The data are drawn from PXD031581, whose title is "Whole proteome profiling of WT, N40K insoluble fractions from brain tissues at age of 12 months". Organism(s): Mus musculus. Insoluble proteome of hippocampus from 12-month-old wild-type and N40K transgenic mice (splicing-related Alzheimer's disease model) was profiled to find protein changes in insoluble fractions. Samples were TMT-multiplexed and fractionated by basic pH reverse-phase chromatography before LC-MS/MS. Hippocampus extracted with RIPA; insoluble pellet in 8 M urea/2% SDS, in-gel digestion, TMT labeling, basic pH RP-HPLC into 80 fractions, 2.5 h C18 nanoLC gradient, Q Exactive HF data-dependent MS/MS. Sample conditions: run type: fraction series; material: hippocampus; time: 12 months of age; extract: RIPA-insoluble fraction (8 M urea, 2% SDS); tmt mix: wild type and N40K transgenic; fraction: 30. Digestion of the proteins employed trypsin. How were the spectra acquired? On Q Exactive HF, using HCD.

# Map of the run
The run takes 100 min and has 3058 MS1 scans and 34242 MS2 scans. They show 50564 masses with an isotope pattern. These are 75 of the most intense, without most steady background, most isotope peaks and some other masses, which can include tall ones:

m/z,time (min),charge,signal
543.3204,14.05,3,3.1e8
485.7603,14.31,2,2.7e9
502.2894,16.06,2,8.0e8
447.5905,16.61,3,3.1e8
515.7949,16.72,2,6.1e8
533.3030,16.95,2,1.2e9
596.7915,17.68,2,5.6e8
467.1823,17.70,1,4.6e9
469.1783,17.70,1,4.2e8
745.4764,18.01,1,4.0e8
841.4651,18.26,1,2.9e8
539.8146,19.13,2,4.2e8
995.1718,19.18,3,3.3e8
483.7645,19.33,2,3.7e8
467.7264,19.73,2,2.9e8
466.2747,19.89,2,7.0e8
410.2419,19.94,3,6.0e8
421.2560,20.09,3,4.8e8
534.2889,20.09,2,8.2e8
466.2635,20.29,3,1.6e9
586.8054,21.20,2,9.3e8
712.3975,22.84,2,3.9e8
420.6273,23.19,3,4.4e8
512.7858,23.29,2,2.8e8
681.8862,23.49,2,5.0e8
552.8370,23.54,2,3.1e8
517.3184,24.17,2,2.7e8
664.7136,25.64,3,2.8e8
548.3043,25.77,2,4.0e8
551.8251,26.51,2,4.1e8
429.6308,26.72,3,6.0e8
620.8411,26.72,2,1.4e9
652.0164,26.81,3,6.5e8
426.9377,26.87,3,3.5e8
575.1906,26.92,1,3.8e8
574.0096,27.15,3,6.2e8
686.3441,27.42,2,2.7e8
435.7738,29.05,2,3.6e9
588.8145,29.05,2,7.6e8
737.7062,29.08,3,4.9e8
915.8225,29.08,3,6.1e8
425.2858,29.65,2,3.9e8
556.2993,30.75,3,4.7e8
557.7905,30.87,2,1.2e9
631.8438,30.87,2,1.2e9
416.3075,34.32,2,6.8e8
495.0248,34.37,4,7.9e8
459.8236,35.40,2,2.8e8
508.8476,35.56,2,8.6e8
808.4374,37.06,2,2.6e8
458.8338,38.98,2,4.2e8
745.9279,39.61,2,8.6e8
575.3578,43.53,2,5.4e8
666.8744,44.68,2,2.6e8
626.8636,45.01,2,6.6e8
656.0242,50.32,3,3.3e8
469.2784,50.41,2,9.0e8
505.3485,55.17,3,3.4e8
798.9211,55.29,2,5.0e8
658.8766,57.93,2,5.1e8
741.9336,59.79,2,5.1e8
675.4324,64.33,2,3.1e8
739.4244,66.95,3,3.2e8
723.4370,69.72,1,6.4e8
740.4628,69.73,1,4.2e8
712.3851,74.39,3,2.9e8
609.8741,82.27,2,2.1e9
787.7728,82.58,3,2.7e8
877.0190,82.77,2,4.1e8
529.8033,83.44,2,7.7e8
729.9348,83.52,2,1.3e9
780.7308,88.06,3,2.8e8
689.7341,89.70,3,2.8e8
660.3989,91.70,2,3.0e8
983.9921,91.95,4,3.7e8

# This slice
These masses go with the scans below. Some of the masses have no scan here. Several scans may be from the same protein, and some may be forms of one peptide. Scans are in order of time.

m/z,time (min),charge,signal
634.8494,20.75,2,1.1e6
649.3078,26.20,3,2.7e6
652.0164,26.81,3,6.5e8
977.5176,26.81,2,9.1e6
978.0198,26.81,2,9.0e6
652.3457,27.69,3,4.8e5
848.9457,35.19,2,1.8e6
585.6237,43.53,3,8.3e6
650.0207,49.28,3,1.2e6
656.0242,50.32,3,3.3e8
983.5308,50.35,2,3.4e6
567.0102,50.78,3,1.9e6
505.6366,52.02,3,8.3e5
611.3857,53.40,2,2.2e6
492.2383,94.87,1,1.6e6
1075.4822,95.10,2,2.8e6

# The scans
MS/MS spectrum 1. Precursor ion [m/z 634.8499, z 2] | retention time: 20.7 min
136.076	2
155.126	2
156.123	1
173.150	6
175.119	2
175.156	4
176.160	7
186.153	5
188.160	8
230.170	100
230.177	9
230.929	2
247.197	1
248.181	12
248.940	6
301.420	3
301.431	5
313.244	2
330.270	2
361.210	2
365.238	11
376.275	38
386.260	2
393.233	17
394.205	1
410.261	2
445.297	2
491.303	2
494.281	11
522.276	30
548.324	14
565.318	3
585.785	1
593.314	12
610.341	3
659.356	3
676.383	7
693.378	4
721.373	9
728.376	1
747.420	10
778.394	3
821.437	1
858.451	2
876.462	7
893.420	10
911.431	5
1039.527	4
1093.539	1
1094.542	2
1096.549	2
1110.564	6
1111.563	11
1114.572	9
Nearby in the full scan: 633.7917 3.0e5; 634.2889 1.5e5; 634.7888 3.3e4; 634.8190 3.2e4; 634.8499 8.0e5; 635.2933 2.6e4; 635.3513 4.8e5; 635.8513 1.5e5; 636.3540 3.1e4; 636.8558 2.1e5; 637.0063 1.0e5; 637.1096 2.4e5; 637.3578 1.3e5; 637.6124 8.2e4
Rank 1: (tmt)-YEAQGDK(tmt), 99%
Source protein: Vacuolar protein sorting-associated protein 4B (Vps4b, P46467)
Peak annotations: 136.076 imm(Y) | 230.170 intact tag | 365.238 a1 | 376.275 y1 | 393.233 b1 | 491.303 y2 | 494.281 a2 | 522.276 b2 | 548.324 y3 | 565.318 a3 | 593.314 b3 | 659.356 y4-NH3 | 676.383 y4 | 693.378 a4 | 721.373 b4 | 747.420 y5 | 778.394 b5 | 858.451 y6-H2O | 876.462 y6 | 893.420 b6

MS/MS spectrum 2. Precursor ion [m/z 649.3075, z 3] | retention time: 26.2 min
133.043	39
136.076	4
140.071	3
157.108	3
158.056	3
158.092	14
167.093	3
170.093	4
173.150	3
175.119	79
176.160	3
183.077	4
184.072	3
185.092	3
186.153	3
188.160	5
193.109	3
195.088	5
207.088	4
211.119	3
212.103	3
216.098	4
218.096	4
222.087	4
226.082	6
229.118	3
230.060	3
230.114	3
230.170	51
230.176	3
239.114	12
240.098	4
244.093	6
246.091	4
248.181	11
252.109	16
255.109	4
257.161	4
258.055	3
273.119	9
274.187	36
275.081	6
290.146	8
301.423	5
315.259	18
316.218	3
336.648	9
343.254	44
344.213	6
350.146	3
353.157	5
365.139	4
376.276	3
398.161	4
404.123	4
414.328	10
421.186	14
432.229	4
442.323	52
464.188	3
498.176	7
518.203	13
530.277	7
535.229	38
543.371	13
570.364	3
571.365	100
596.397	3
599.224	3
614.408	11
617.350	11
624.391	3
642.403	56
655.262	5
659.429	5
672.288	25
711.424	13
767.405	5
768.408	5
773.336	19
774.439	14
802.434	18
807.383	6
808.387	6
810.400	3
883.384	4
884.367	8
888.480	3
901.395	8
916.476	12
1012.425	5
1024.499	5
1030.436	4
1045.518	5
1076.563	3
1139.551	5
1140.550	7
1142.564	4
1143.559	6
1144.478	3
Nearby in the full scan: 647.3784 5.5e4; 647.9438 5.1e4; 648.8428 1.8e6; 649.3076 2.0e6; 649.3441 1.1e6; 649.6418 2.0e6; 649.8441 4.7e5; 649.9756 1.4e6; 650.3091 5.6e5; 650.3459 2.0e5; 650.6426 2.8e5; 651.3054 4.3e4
Rank 1: (tmt)-LVEAC(cam)NEQTHNMDR, 99%
Source protein: Myotubularin-related protein 9 (Mtmr9, Q9Z2D0)
Peak annotations: 133.043 imm(C(cam)) | 157.108 y1-H2O | 158.092 y1-NH3 | 175.119 y1 | 211.119 TH-CO internal | 212.103 QT-H2O internal | 216.098 NE-CO internal | 218.096 NM-CO internal | 226.082 NE-H2O internal | 229.118 VE internal | 230.114 QT internal | 230.170 intact tag | 239.114 TH internal | 244.093 NE internal | 246.091 NM internal | 252.109 HN internal | 273.119 y2-NH3 | 275.081 C(cam)N internal | 290.146 y2 | 315.259 a1 | 336.648 y5^2 | 343.254 b1 | 353.157 THN internal | 404.123 C(cam)NE internal | 414.328 a2 | 421.186 y3 | 442.323 b2 | 498.176 HNMD internal | 518.203 y4-NH3 | 535.229 y4 | 543.371 a3 | 571.365 b3 | 614.408 a4 | 624.391 b4-H2O | 642.403 b4 | 655.262 y5-NH3 | 672.288 y5 | 773.336 y6 | 774.439 a5 | 802.434 b5 | 883.384 y7-H2O | 884.367 y7-NH3 | 888.480 a6 | 901.395 y7 | 916.476 b6 | 1012.425 y8-H2O | 1030.436 y8 | 1045.518 b7 | 1144.478 y9

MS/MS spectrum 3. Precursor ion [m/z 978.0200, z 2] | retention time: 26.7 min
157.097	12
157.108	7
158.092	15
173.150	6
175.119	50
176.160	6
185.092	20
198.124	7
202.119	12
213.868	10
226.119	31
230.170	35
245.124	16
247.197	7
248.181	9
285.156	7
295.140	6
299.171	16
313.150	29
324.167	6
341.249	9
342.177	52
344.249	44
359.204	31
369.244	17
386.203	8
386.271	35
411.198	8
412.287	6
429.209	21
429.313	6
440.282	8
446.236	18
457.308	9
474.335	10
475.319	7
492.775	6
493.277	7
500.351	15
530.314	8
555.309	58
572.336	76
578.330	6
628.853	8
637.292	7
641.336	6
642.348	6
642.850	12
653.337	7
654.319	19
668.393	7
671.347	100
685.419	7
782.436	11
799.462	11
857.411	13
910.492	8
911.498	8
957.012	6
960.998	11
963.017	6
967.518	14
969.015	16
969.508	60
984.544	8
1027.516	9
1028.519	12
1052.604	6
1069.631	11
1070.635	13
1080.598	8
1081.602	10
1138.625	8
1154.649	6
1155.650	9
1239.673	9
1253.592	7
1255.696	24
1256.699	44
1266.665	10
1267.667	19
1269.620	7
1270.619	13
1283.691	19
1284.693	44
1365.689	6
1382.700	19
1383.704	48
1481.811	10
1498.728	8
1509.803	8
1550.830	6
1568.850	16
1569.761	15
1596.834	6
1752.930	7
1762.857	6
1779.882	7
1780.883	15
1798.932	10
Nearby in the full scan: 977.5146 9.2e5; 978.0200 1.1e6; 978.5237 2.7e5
Rank 1: (tmt)-RADLNQGIGEPQSPSR with an M+1 precursor, 90%
Source protein: EF-hand domain-containing protein D2 (Efhd2, Q9D8Y0)
Peak annotations: 157.097 SP-CO internal | 157.108 y1-H2O | 158.092 y1-NH3 | 175.119 y1 | 185.092 SP internal | 198.124 PQ-CO internal | 226.119 PQ internal | 230.170 intact tag | 245.124 y2-NH3 | 295.140 PQS-H2O internal | 299.171 QGI internal | 313.150 PQS internal | 342.177 y3-NH3 | 359.204 y3 | 386.271 b1 | 429.209 y8^2 | 429.313 a2 | 440.282 b2-NH3 | 446.236 y4 | 457.308 b2 | 555.309 b3-NH3 | 572.336 b3 | 642.348 b10^2 | 642.850 b10^2+i | 653.337 y6-H2O | 654.319 y6-NH3 | 668.393 b4-NH3 | 671.347 y6 | 685.419 b4 | 782.436 b5-NH3 | 799.462 b5 | 857.411 y8 | 910.492 b6-NH3 | 911.498 b6-NH3+i | 967.518 b7-NH3 | 984.544 b7 | 1027.516 y10 | 1028.519 y10+i | 1080.598 b8-NH3 | 1081.602 b8-NH3+i | 1154.649 b9 | 1155.650 b9+i | 1255.696 a10 | 1256.699 a10+i | 1266.665 b10-NH3 | 1267.667 b10-NH3+i | 1269.620 y12 | 1270.619 y12+i | 1283.691 b10 | 1284.693 b10+i | 1382.700 y13 | 1383.704 y13+i

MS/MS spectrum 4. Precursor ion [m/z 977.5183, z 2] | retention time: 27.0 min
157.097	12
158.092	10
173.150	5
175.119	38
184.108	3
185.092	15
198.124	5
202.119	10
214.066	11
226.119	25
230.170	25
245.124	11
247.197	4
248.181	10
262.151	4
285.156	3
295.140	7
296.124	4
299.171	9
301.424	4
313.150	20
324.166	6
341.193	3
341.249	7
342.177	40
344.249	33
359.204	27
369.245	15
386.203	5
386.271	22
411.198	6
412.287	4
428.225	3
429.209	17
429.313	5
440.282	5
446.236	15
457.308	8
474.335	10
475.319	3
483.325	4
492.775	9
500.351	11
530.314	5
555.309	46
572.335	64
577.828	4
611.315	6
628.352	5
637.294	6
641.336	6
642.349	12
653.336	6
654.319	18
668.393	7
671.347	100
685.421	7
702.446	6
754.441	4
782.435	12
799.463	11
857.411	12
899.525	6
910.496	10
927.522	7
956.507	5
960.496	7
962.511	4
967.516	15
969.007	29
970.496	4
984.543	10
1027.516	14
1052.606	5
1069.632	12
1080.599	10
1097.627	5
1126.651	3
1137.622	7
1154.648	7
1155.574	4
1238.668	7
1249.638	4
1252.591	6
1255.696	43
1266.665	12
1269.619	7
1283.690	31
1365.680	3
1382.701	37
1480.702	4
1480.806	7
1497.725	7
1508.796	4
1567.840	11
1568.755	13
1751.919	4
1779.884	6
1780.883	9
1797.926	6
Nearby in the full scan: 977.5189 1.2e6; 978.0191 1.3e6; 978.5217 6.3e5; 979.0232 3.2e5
Rank 1: (tmt)-RADLNQGIGEPQSPSR, 99%
Source protein: EF-hand domain-containing protein D2 (Efhd2, Q9D8Y0)
Peak annotations: 157.097 SP-CO internal | 158.092 y1-NH3 | 175.119 y1 | 185.092 SP internal | 198.124 PQ-CO internal | 226.119 PQ internal | 230.170 intact tag | 245.124 y2-NH3 | 262.151 y2 | 295.140 PQS-H2O internal | 299.171 QGI internal | 313.150 PQS internal | 341.193 y3-H2O | 342.177 y3-NH3 | 359.204 y3 | 386.271 b1 | 428.225 y4-H2O | 429.209 y8^2 | 429.313 a2 | 440.282 b2-NH3 | 446.236 y4 | 457.308 b2 | 555.309 b3-NH3 | 572.335 b3 | 577.828 b9^2 | 642.349 b10^2 | 653.336 y6-H2O | 654.319 y6-NH3 | 668.393 b4-NH3 | 671.347 y6 | 685.421 b4 | 782.435 b5-NH3 | 799.463 b5 | 857.411 y8 | 899.525 a6 | 910.496 b6-NH3 | 927.522 b6 | 967.516 b7-NH3 | 969.007 prec-NH3^2 | 970.496 y9 | 984.543 b7 | 1027.516 y10 | 1069.632 a8 | 1080.599 b8-NH3 | 1097.627 b8 | 1126.651 a9 | 1137.622 b9-NH3 | 1154.648 b9 | 1155.574 y11 | 1252.591 y12-NH3 | 1255.696 a10 | 1266.665 b10-NH3 | 1269.619 y12 | 1283.690 b10 | 1365.680 y13-NH3 | 1382.701 y13 | 1480.702 y14-NH3 | 1480.806 a12 | 1497.725 y14 | 1508.796 b12 | 1568.755 y15

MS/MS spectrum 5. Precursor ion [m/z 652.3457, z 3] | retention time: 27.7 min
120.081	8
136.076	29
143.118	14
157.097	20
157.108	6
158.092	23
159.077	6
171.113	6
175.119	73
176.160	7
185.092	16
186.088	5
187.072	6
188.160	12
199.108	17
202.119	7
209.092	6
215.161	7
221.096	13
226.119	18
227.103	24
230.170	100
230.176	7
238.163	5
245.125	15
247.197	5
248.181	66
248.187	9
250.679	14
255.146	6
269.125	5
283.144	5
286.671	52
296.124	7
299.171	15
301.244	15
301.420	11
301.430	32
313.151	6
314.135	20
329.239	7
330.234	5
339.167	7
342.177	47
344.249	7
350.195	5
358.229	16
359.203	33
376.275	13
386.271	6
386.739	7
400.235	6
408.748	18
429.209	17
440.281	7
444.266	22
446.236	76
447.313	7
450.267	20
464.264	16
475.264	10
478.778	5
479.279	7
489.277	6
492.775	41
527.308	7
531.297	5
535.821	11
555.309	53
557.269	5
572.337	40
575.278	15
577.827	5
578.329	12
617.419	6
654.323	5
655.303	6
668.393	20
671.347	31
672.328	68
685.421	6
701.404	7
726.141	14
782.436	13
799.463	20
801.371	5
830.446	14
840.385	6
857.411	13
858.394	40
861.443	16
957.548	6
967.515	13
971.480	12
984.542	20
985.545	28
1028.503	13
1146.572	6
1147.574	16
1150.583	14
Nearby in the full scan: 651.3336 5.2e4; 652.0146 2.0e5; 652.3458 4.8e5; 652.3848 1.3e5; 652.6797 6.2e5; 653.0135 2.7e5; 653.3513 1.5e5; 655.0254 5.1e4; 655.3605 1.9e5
Compared with scan 4, the neutral mass is about 0.99 Da heavier. The peaks in common include that scan's b3, b4, b5, b7, b9^2, y1, y3 and y4. Shifted by that mass: that scan's y6 to 672.328, y8 to 858.394, y9 to 971.480, y10 to 1028.503.
Rank 1: (tmt)-RADLNQGIGEPQ(deam)SPSR, 99%
Source protein: EF-hand domain-containing protein D2 (Efhd2, Q9D8Y0)
Peak annotations: 143.118 GI-CO internal | 157.097 SP-CO internal | 157.108 y1-H2O | 158.092 y1-NH3 | 159.077 AD-CO internal | 171.113 GI internal | 175.119 y1 | 185.092 SP internal | 186.088 QG internal | 187.072 AD internal | 199.108 EP-CO internal | 209.092 EP-H2O internal | 227.103 EP internal | 230.170 intact tag | 245.125 y2-NH3 | 286.671 b3^2 | 296.124 PQ(deam)S-H2O internal | 299.171 QGI internal | 314.135 PQ(deam)S internal | 342.177 y3-NH3 | 359.203 y3 | 386.271 b1 | 400.235 b5^2 | 429.209 y4-NH3 | 440.281 b2-NH3 | 446.236 y4 | 464.264 b6^2 | 492.775 b7^2 | 555.309 b3-NH3 | 557.269 y5-H2O | 572.337 b3 | 575.278 y5 | 577.827 b9^2 | 654.323 y6-H2O | 655.303 y6-NH3 | 668.393 b4-NH3 | 672.328 y6 | 685.421 b4 | 782.436 b5-NH3 | 799.463 b5 | 801.371 y7 | 840.385 y8-H2O | 858.394 y8 | 967.515 b7-NH3 | 971.480 y9 | 984.542 b7 | 1028.503 y10

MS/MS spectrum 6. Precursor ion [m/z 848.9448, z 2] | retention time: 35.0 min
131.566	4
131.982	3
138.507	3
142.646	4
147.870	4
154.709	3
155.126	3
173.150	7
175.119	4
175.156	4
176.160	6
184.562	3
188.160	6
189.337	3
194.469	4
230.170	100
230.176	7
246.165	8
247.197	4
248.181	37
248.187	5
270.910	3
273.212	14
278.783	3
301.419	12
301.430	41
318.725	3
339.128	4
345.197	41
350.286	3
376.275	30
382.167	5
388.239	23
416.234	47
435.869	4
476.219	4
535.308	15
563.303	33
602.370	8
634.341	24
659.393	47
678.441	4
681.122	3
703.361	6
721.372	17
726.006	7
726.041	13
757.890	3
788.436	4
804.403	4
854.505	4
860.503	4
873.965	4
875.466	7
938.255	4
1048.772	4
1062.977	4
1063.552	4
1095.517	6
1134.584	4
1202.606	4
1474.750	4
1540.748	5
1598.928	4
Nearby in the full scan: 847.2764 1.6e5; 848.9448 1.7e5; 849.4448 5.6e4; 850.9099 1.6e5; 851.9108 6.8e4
Rank 1: (tmt)-DAFASTSEGPEK(tmt), 99%
Source protein: Soluble lamin-associated protein of 75 kDa (Fam169a, Q5XG69)
Peak annotations: 230.170 intact tag | 345.197 b1 | 376.275 y1 | 388.239 a2 | 416.234 b2 | 535.308 a3 | 563.303 b3 | 602.370 y3 | 634.341 b4 | 659.393 y4 | 703.361 b5-H2O | 721.372 b5 | 788.436 y5 | 804.403 b6-H2O | 875.466 y6 | 1063.552 y8 | 1095.517 b9 | 1134.584 y9

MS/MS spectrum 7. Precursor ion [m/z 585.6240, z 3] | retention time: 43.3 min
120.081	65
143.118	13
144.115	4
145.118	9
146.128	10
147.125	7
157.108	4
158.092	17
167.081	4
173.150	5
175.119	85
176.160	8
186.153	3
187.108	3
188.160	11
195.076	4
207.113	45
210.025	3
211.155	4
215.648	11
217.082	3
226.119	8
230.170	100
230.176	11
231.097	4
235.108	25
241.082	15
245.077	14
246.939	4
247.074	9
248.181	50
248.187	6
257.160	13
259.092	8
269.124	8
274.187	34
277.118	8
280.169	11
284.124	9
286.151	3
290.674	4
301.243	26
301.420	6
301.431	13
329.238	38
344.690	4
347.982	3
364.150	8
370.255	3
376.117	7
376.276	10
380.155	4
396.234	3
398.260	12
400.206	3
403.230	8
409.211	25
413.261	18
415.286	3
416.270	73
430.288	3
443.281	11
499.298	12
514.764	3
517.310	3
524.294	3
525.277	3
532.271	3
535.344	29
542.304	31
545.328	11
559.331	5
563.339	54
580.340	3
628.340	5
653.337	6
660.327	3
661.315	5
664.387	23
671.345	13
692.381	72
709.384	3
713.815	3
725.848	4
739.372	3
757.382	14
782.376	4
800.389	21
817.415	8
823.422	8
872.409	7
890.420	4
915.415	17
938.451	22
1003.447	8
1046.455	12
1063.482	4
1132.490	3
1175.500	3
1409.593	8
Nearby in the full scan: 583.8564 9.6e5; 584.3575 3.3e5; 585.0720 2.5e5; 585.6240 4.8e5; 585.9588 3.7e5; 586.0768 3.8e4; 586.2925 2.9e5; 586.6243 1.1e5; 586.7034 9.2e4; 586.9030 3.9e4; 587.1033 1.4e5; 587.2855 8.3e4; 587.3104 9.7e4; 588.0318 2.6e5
Rank 1: (tmt)-VSFEMDEEERVR, 99%
Source protein: MICOS complex subunit Mic25 (Chchd6, Q91VN4)
Peak annotations: 120.081 imm(F) | 157.108 y1-H2O | 158.092 y1-NH3 | 175.119 y1 | 207.113 SF-CO internal | 215.648 y3^2 | 217.082 DE-CO internal | 230.170 intact tag | 231.097 EE-CO internal | 235.108 SF internal | 241.082 EE-H2O internal | 245.077 DE internal | 247.074 MD internal | 257.160 y2-NH3 | 259.092 EE internal | 274.187 y2 | 277.118 FE internal | 280.169 y4^2 | 286.151 ER internal | 301.243 a1 | 329.238 b1 | 344.690 y5^2 | 364.150 SFE internal | 376.117 EMD internal | 398.260 b2-H2O | 400.206 y6-H2O^2 | 409.211 y6^2 | 413.261 y3-NH3 | 416.270 b2 | 430.288 y3 | 535.344 a3 | 542.304 y4-NH3 | 545.328 b3-H2O | 559.331 y4 | 563.339 b3 | 664.387 a4 | 671.345 y5-NH3 | 692.381 b4 | 713.815 y11^2 | 800.389 y6-NH3 | 817.415 y6 | 823.422 b5 | 915.415 y7-NH3 | 938.451 b6 | 1046.455 y8-NH3 | 1063.482 y8 | 1175.500 y9-NH3 | 1409.593 y11-NH3

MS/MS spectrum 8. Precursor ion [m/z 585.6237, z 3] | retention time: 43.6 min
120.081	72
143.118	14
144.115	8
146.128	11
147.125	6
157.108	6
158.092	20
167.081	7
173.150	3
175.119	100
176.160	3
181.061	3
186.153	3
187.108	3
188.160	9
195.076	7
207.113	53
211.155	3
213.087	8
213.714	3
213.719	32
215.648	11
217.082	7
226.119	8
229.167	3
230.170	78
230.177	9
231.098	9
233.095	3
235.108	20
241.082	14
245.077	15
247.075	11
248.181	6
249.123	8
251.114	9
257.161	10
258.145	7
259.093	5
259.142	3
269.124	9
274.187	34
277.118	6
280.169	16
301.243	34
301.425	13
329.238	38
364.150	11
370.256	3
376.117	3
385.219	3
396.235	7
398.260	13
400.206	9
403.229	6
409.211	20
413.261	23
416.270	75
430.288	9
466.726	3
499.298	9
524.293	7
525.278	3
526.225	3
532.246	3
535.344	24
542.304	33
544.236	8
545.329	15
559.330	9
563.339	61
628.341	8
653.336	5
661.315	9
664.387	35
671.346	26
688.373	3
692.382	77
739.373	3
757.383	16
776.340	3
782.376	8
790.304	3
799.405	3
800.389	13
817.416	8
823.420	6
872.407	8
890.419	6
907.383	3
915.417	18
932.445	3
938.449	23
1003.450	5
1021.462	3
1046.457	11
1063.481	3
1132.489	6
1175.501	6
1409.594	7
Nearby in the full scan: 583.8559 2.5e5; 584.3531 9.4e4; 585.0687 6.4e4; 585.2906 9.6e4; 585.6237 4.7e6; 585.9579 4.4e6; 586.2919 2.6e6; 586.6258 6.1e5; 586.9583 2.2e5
Same precursor as scan 7 and at about the same time. Shared peaks include scan 7's y2, y3, y3^2, y4, y4^2, y6, y6^2 and y8.
Rank 1: (tmt)-VSFEMDEEERVR, 99%
Source protein: MICOS complex subunit Mic25 (Chchd6, Q91VN4)
Peak annotations: 120.081 imm(F) | 157.108 y1-H2O | 158.092 y1-NH3 | 175.119 y1 | 207.113 SF-CO internal | 215.648 y3^2 | 217.082 DE-CO internal | 230.170 intact tag | 231.098 EE-CO internal | 235.108 SF internal | 241.082 EE-H2O internal | 245.077 DE internal | 247.075 MD internal | 249.123 FE-CO internal | 257.161 y2-NH3 | 259.093 EE internal | 274.187 y2 | 277.118 FE internal | 280.169 y4^2 | 301.243 a1 | 329.238 b1 | 364.150 SFE internal | 376.117 EMD internal | 385.219 ERV internal | 398.260 b2-H2O | 400.206 y6-H2O^2 | 409.211 y6^2 | 413.261 y3-NH3 | 416.270 b2 | 430.288 y3 | 466.726 y7^2 | 532.246 y8^2 | 535.344 a3 | 542.304 y4-NH3 | 544.236 EEER internal | 545.329 b3-H2O | 559.330 y4 | 563.339 b3 | 664.387 a4 | 671.346 y5-NH3 | 688.373 y5 | 692.382 b4 | 799.405 y6-H2O | 800.389 y6-NH3 | 817.416 y6 | 823.420 b5 | 915.417 y7-NH3 | 932.445 y7 | 938.449 b6 | 1046.457 y8-NH3 | 1063.481 y8 | 1175.501 y9-NH3 | 1409.594 y11-NH3

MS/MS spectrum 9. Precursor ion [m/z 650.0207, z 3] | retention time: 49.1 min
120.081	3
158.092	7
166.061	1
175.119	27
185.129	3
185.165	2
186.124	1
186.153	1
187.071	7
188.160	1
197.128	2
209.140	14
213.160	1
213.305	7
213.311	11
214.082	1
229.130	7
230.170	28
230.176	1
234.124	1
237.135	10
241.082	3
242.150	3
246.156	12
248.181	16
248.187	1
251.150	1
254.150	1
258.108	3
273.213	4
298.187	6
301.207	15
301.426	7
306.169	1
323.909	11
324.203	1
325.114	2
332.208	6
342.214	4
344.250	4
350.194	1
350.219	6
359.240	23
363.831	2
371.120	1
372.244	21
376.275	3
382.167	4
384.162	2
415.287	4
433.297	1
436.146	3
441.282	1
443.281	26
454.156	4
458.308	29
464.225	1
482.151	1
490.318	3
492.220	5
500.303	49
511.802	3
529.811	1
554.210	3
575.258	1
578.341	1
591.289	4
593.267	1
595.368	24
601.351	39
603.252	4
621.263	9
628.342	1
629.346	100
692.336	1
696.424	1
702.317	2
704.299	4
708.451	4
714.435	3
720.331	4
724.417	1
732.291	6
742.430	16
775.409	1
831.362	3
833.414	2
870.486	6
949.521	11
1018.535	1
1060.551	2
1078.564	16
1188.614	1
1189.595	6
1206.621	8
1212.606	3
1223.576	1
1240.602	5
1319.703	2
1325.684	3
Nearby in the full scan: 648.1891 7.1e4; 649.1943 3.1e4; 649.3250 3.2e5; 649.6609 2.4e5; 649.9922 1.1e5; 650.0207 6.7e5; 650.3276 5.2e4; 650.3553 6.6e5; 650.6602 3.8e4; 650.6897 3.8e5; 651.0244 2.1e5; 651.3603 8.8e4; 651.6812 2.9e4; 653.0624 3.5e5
Rank 1: (tmt)-AAAGELQED(-h2o)SGLHVLAR, 65%; else (tmt)-AAAGELQEDS(-h2o)GLHVLAR, 20%; else something else, 15%
The fragments leave the site open.
Source protein: a variant or close relative of EF-hand domain-containing protein D2 (Efhd2, Q9D8Y0)
Peak annotations for the first candidate: 158.092 y1-NH3 | 175.119 y1 | 185.129 LA internal | 185.165 VL-CO internal | 187.071 GE internal | 209.140 HV-CO internal | 213.160 VL internal | 229.130 y2-NH3 | 230.170 intact tag | 237.135 HV internal | 242.150 LQ internal | 246.156 y2 | 251.150 LH internal | 258.108 QE internal | 273.213 a1 | 298.187 y5^2 | 301.207 b1 | 342.214 y3-NH3 | 344.250 a2 | 350.219 LHV internal | 359.240 y3 | 371.120 ED(-h2o)SG internal | 372.244 b2 | 415.287 a3 | 441.282 y4-NH3 | 443.281 b3 | 458.308 y4 | 500.303 b4 | 578.341 y5-NH3 | 595.368 y5 | 601.351 a5 | 629.346 b5 | 708.451 y6 | 714.435 a6 | 724.417 b6-H2O | 742.430 b6 | 870.486 b7 | 949.521 y9 | 1060.551 y10-H2O | 1078.564 y10 | 1188.614 y11-H2O | 1189.595 y11-NH3 | 1206.621 y11 | 1212.606 a11 | 1223.576 b11-NH3 | 1240.602 b11 | 1319.703 y12

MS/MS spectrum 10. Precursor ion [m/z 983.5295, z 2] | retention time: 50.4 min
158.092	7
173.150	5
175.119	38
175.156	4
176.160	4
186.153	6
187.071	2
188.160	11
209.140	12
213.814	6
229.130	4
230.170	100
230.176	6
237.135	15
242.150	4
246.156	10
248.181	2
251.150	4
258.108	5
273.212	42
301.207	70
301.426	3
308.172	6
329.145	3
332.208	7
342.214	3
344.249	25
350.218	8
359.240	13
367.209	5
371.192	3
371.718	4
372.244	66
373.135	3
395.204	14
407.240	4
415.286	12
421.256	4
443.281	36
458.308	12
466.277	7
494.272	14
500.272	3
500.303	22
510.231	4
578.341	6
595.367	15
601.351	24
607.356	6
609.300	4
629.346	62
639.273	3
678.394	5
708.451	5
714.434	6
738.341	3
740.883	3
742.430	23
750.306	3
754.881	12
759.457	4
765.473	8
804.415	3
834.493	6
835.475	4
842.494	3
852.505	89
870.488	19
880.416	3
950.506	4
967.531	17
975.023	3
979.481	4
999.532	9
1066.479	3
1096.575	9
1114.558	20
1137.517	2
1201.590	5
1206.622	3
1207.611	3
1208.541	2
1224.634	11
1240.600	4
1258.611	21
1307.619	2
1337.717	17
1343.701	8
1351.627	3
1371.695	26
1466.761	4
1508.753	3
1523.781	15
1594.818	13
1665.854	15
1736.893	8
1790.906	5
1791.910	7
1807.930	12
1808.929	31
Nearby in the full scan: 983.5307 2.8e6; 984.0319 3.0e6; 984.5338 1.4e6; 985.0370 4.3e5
Rank 1: (tmt)-AAAGELQEDSGLHVLAR, 99%
Source protein: a variant or close relative of EF-hand domain-containing protein D2 (Efhd2, Q9D8Y0)
Peak annotations: 158.092 y1-NH3 | 175.119 y1 | 187.071 GE internal | 209.140 HV-CO internal | 229.130 y2-NH3 | 230.170 intact tag | 237.135 HV internal | 242.150 LQ internal | 246.156 y2 | 251.150 LH internal | 258.108 QE internal | 273.212 a1 | 301.207 b1 | 308.172 GLH internal | 329.145 AAGE internal | 342.214 y3-NH3 | 344.249 a2 | 350.218 LHV internal | 359.240 y3 | 371.192 ELQ internal | 372.244 b2 | 373.135 QED internal | 395.204 SGLH internal | 407.240 GLHV internal | 415.286 a3 | 421.256 HVLA internal | 443.281 b3 | 458.308 y4 | 500.303 b4 | 578.341 y5-NH3 | 595.367 y5 | 601.351 a5 | 629.346 b5 | 708.451 y6 | 714.434 a6 | 742.430 b6 | 754.881 b13^2 | 765.473 y7 | 804.415 b14^2 | 834.493 y8-H2O | 835.475 y8-NH3 | 842.494 a7 | 852.505 y8 | 870.488 b7 | 950.506 y9-NH3 | 967.531 y9 | 975.023 prec-NH3^2 | 999.532 b8 | 1096.575 y10 | 1114.558 b9 | 1201.590 b10 | 1206.622 y11-H2O | 1207.611 y11-NH3 | 1224.634 y11 | 1240.600 b11-H2O | 1258.611 b11 | 1337.717 y12 | 1343.701 a12 | 1371.695 b12 | 1466.761 y13 | 1508.753 b13 | 1523.781 y14 | 1594.818 y15 | 1665.854 y16

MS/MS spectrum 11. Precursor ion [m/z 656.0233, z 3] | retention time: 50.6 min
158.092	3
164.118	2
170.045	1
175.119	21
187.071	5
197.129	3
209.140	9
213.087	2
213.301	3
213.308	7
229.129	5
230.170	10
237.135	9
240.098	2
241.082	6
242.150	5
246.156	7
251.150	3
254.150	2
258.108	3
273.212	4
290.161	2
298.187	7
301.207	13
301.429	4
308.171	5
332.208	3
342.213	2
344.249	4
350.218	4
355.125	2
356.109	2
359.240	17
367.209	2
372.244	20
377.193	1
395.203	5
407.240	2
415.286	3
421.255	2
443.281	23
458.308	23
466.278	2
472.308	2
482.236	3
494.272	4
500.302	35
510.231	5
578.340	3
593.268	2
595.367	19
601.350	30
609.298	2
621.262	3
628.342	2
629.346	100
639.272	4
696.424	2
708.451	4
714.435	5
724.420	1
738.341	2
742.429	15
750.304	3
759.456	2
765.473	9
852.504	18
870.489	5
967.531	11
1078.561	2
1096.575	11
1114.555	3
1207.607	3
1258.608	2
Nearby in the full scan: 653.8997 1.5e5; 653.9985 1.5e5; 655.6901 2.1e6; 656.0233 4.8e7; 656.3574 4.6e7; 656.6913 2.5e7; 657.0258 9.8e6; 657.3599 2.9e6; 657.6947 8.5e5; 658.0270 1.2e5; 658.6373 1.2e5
Same neutral mass as scan 10, in a different charge state and at about the same time. Recurring here: scan 10's y3, y4, y5, y6, y7, y8, y9 and y10.
Rank 1: (tmt)-AAAGELQEDSGLHVLAR, 99%
Source protein: a variant or close relative of EF-hand domain-containing protein D2 (Efhd2, Q9D8Y0)
Peak annotations: 158.092 y1-NH3 | 175.119 y1 | 187.071 GE internal | 209.140 HV-CO internal | 229.129 y2-NH3 | 230.170 intact tag | 237.135 HV internal | 240.098 QE-H2O internal | 242.150 LQ internal | 246.156 y2 | 251.150 LH internal | 258.108 QE internal | 273.212 a1 | 298.187 y5^2 | 301.207 b1 | 308.171 GLH internal | 342.213 y3-NH3 | 344.249 a2 | 350.218 LHV internal | 359.240 y3 | 372.244 b2 | 395.203 SGLH internal | 407.240 GLHV internal | 415.286 a3 | 421.255 HVLA internal | 443.281 b3 | 458.308 y4 | 472.308 a4 | 500.302 b4 | 578.340 y5-NH3 | 595.367 y5 | 601.350 a5 | 629.346 b5 | 708.451 y6 | 714.435 a6 | 724.420 b6-H2O | 742.429 b6 | 765.473 y7 | 852.504 y8 | 870.489 b7 | 967.531 y9 | 1078.561 y10-H2O | 1096.575 y10 | 1114.555 b9 | 1207.607 y11-NH3 | 1258.608 b11

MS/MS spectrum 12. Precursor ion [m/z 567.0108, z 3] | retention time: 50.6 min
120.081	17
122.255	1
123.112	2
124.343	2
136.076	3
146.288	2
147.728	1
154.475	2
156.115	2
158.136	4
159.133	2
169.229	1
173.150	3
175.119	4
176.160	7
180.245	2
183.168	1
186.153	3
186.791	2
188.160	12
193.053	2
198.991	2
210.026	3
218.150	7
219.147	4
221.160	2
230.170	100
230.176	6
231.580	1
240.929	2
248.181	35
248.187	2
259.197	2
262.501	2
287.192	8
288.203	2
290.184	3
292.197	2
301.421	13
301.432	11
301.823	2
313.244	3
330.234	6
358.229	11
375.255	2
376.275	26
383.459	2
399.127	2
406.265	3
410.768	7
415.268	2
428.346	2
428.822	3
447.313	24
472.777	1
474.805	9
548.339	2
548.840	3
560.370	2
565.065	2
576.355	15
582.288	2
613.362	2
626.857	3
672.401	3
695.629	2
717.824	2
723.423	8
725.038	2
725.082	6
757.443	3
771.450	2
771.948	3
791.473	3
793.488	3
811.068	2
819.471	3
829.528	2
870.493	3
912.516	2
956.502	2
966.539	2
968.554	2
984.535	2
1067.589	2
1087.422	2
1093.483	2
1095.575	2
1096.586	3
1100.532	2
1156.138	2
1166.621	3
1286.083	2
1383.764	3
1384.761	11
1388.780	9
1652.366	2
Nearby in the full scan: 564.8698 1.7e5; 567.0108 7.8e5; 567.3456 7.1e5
Rank 1: (tmt)-GAK(tmt)NFFEAK(tmt), 99%
Source protein: EF-hand domain-containing protein D2 (Efhd2, Q9D8Y0) (or a close relative)
Peak annotations: 120.081 imm(F) | 230.170 intact tag | 259.197 a1 | 287.192 b1 | 330.234 a2 | 358.229 b2 | 376.275 y1 | 406.265 b4-H2O^2 | 415.268 b4^2 | 447.313 y2 | 576.355 y3 | 626.857 b7^2 | 723.423 y4 | 829.528 b4 | 870.493 y5 | 984.535 y6

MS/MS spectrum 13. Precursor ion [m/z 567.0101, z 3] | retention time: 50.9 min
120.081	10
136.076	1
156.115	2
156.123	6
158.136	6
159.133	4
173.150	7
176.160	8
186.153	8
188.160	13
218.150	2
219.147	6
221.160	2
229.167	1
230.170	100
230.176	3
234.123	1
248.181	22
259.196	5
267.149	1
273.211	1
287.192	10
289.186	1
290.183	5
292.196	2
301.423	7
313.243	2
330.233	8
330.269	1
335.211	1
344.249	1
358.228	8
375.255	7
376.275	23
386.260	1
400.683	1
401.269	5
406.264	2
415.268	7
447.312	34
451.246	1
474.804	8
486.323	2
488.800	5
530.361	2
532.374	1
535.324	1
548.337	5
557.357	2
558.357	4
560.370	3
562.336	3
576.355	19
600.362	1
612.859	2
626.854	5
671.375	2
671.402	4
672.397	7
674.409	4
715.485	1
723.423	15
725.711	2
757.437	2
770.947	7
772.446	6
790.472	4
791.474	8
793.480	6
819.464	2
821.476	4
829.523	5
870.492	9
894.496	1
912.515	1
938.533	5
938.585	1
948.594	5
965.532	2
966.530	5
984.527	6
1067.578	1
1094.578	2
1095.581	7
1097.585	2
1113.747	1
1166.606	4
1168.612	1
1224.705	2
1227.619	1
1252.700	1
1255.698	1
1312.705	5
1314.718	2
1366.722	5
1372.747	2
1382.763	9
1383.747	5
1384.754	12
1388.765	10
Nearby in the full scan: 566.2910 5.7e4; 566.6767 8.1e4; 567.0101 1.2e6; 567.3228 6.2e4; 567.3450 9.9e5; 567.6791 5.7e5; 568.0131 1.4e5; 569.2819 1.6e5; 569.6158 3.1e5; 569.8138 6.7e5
Same precursor as scan 12 and at about the same time. Shared peaks include that scan's b4^2, b7^2, y1, y2, y3, y4, y5 and y6.
Rank 1: (tmt)-GAK(tmt)NFFEAK(tmt), 99%
Source protein: EF-hand domain-containing protein D2 (Efhd2, Q9D8Y0) (or a close relative)
Peak annotations: 120.081 imm(F) | 230.170 intact tag | 259.196 a1 | 287.192 b1 | 330.233 a2 | 358.228 b2 | 376.275 y1 | 406.264 b4-H2O^2 | 415.268 b4^2 | 447.312 y2 | 488.800 b5^2 | 562.336 b6^2 | 576.355 y3 | 626.854 b7^2 | 671.402 y7^2 | 715.485 b3 | 723.423 y4 | 829.523 b4 | 870.492 y5 | 966.530 y6-H2O | 984.527 y6 | 1224.705 a7 | 1252.700 b7

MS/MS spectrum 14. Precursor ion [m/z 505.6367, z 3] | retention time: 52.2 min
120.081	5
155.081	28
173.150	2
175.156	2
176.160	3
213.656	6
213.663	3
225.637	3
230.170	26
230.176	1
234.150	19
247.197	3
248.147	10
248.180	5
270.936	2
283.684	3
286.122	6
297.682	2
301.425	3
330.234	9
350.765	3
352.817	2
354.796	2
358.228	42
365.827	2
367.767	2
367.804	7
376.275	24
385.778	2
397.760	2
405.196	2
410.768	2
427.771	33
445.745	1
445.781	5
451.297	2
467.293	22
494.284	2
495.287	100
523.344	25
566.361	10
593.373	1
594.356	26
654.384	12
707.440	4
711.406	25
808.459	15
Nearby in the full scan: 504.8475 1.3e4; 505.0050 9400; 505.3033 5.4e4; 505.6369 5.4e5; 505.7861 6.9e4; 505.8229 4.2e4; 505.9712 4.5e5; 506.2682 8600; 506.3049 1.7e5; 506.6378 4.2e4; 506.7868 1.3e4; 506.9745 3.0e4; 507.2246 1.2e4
Rank 1: (tmt)-QHVIPGMFK(tmt), 99%
Source protein: Cytoplasmic aconitate hydratase (Aco1, P28271)
Peak annotations: 120.081 imm(F) | 155.081 PG internal | 230.170 intact tag | 248.147 b2^2 | 286.122 PGM internal | 297.682 b3^2 | 330.234 a1 | 358.228 b1 | 376.275 y1 | 467.293 a2 | 495.287 b2 | 523.344 y2 | 566.361 a3 | 594.356 b3 | 654.384 y3 | 707.440 b4 | 711.406 y4 | 808.459 y5

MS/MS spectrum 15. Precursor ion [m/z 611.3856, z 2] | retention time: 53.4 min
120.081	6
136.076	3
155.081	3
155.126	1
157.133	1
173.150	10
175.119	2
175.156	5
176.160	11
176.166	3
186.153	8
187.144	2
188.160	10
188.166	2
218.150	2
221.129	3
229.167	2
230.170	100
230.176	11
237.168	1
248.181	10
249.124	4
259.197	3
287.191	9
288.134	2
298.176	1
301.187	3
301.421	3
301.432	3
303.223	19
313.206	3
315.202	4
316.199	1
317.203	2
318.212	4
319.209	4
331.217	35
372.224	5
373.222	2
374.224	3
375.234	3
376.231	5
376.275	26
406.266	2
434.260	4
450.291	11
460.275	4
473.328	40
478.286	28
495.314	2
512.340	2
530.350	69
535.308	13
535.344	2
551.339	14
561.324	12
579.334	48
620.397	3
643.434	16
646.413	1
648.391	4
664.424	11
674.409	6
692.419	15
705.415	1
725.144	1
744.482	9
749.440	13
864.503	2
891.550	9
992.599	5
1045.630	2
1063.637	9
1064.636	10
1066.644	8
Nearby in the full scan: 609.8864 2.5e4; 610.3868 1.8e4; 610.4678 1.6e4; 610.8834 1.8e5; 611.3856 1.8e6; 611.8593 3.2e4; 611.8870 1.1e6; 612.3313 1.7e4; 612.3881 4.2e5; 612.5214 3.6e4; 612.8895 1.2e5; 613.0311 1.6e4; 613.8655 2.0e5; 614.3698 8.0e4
Rank 1: (tmt)-TFTIGPK(tmt), 99%
Source protein: WD repeat-containing protein 75 (Wdr75, Q3U821)
Peak annotations: 120.081 imm(F) | 155.081 GP internal | 221.129 FT-CO internal | 230.170 intact tag | 249.124 FT internal | 303.223 a1 | 331.217 b1 | 376.275 y1 | 450.291 a2 | 460.275 b2-H2O | 473.328 y2 | 478.286 b2 | 512.340 y3-H2O | 530.350 y3 | 551.339 a3 | 561.324 b3-H2O | 579.334 b3 | 643.434 y4 | 664.424 a4 | 674.409 b4-H2O | 692.419 b4 | 744.482 y5 | 749.440 b5 | 891.550 y6

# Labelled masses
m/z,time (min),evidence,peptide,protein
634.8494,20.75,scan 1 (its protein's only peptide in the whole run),(tmt)-YEAQGDK(tmt),Vps4b (rests on one peptide)
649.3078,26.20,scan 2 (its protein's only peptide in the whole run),(tmt)-LVEAC(cam)NEQTHNMDR,Mtmr9 (rests on one peptide)
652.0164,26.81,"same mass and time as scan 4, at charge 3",(tmt)-RADLNQGIGEPQSPSR,Efhd2
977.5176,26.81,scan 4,(tmt)-RADLNQGIGEPQSPSR,Efhd2
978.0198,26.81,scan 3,(tmt)-RADLNQGIGEPQSPSR with an M+1 precursor,Efhd2
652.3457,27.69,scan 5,(tmt)-RADLNQGIGEPQ(deam)SPSR,Efhd2
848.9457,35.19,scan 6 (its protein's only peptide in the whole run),(tmt)-DAFASTSEGPEK(tmt),Fam169a (rests on one peptide)
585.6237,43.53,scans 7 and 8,(tmt)-VSFEMDEEERVR,Chchd6
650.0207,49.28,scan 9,(tmt)-AAAGELQED(-h2o)SGLHVLAR (site uncertain),a variant or close relative of Efhd2
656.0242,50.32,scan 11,(tmt)-AAAGELQEDSGLHVLAR,a variant or close relative of Efhd2
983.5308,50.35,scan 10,(tmt)-AAAGELQEDSGLHVLAR,a variant or close relative of Efhd2
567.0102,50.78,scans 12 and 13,(tmt)-GAK(tmt)NFFEAK(tmt),Efhd2 (or a close relative)
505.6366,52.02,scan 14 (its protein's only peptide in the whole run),(tmt)-QHVIPGMFK(tmt),Aco1 (rests on one peptide)
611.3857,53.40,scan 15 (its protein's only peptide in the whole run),(tmt)-TFTIGPK(tmt),Wdr75 (rests on one peptide)
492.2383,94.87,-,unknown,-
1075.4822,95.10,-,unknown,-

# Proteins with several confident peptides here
- Scans 3, 4, 5, 9, 10, 11, 12 and 13: 3 peptides of EF-hand domain-containing protein D2 (Efhd2, Q9D8Y0) or of its close relatives.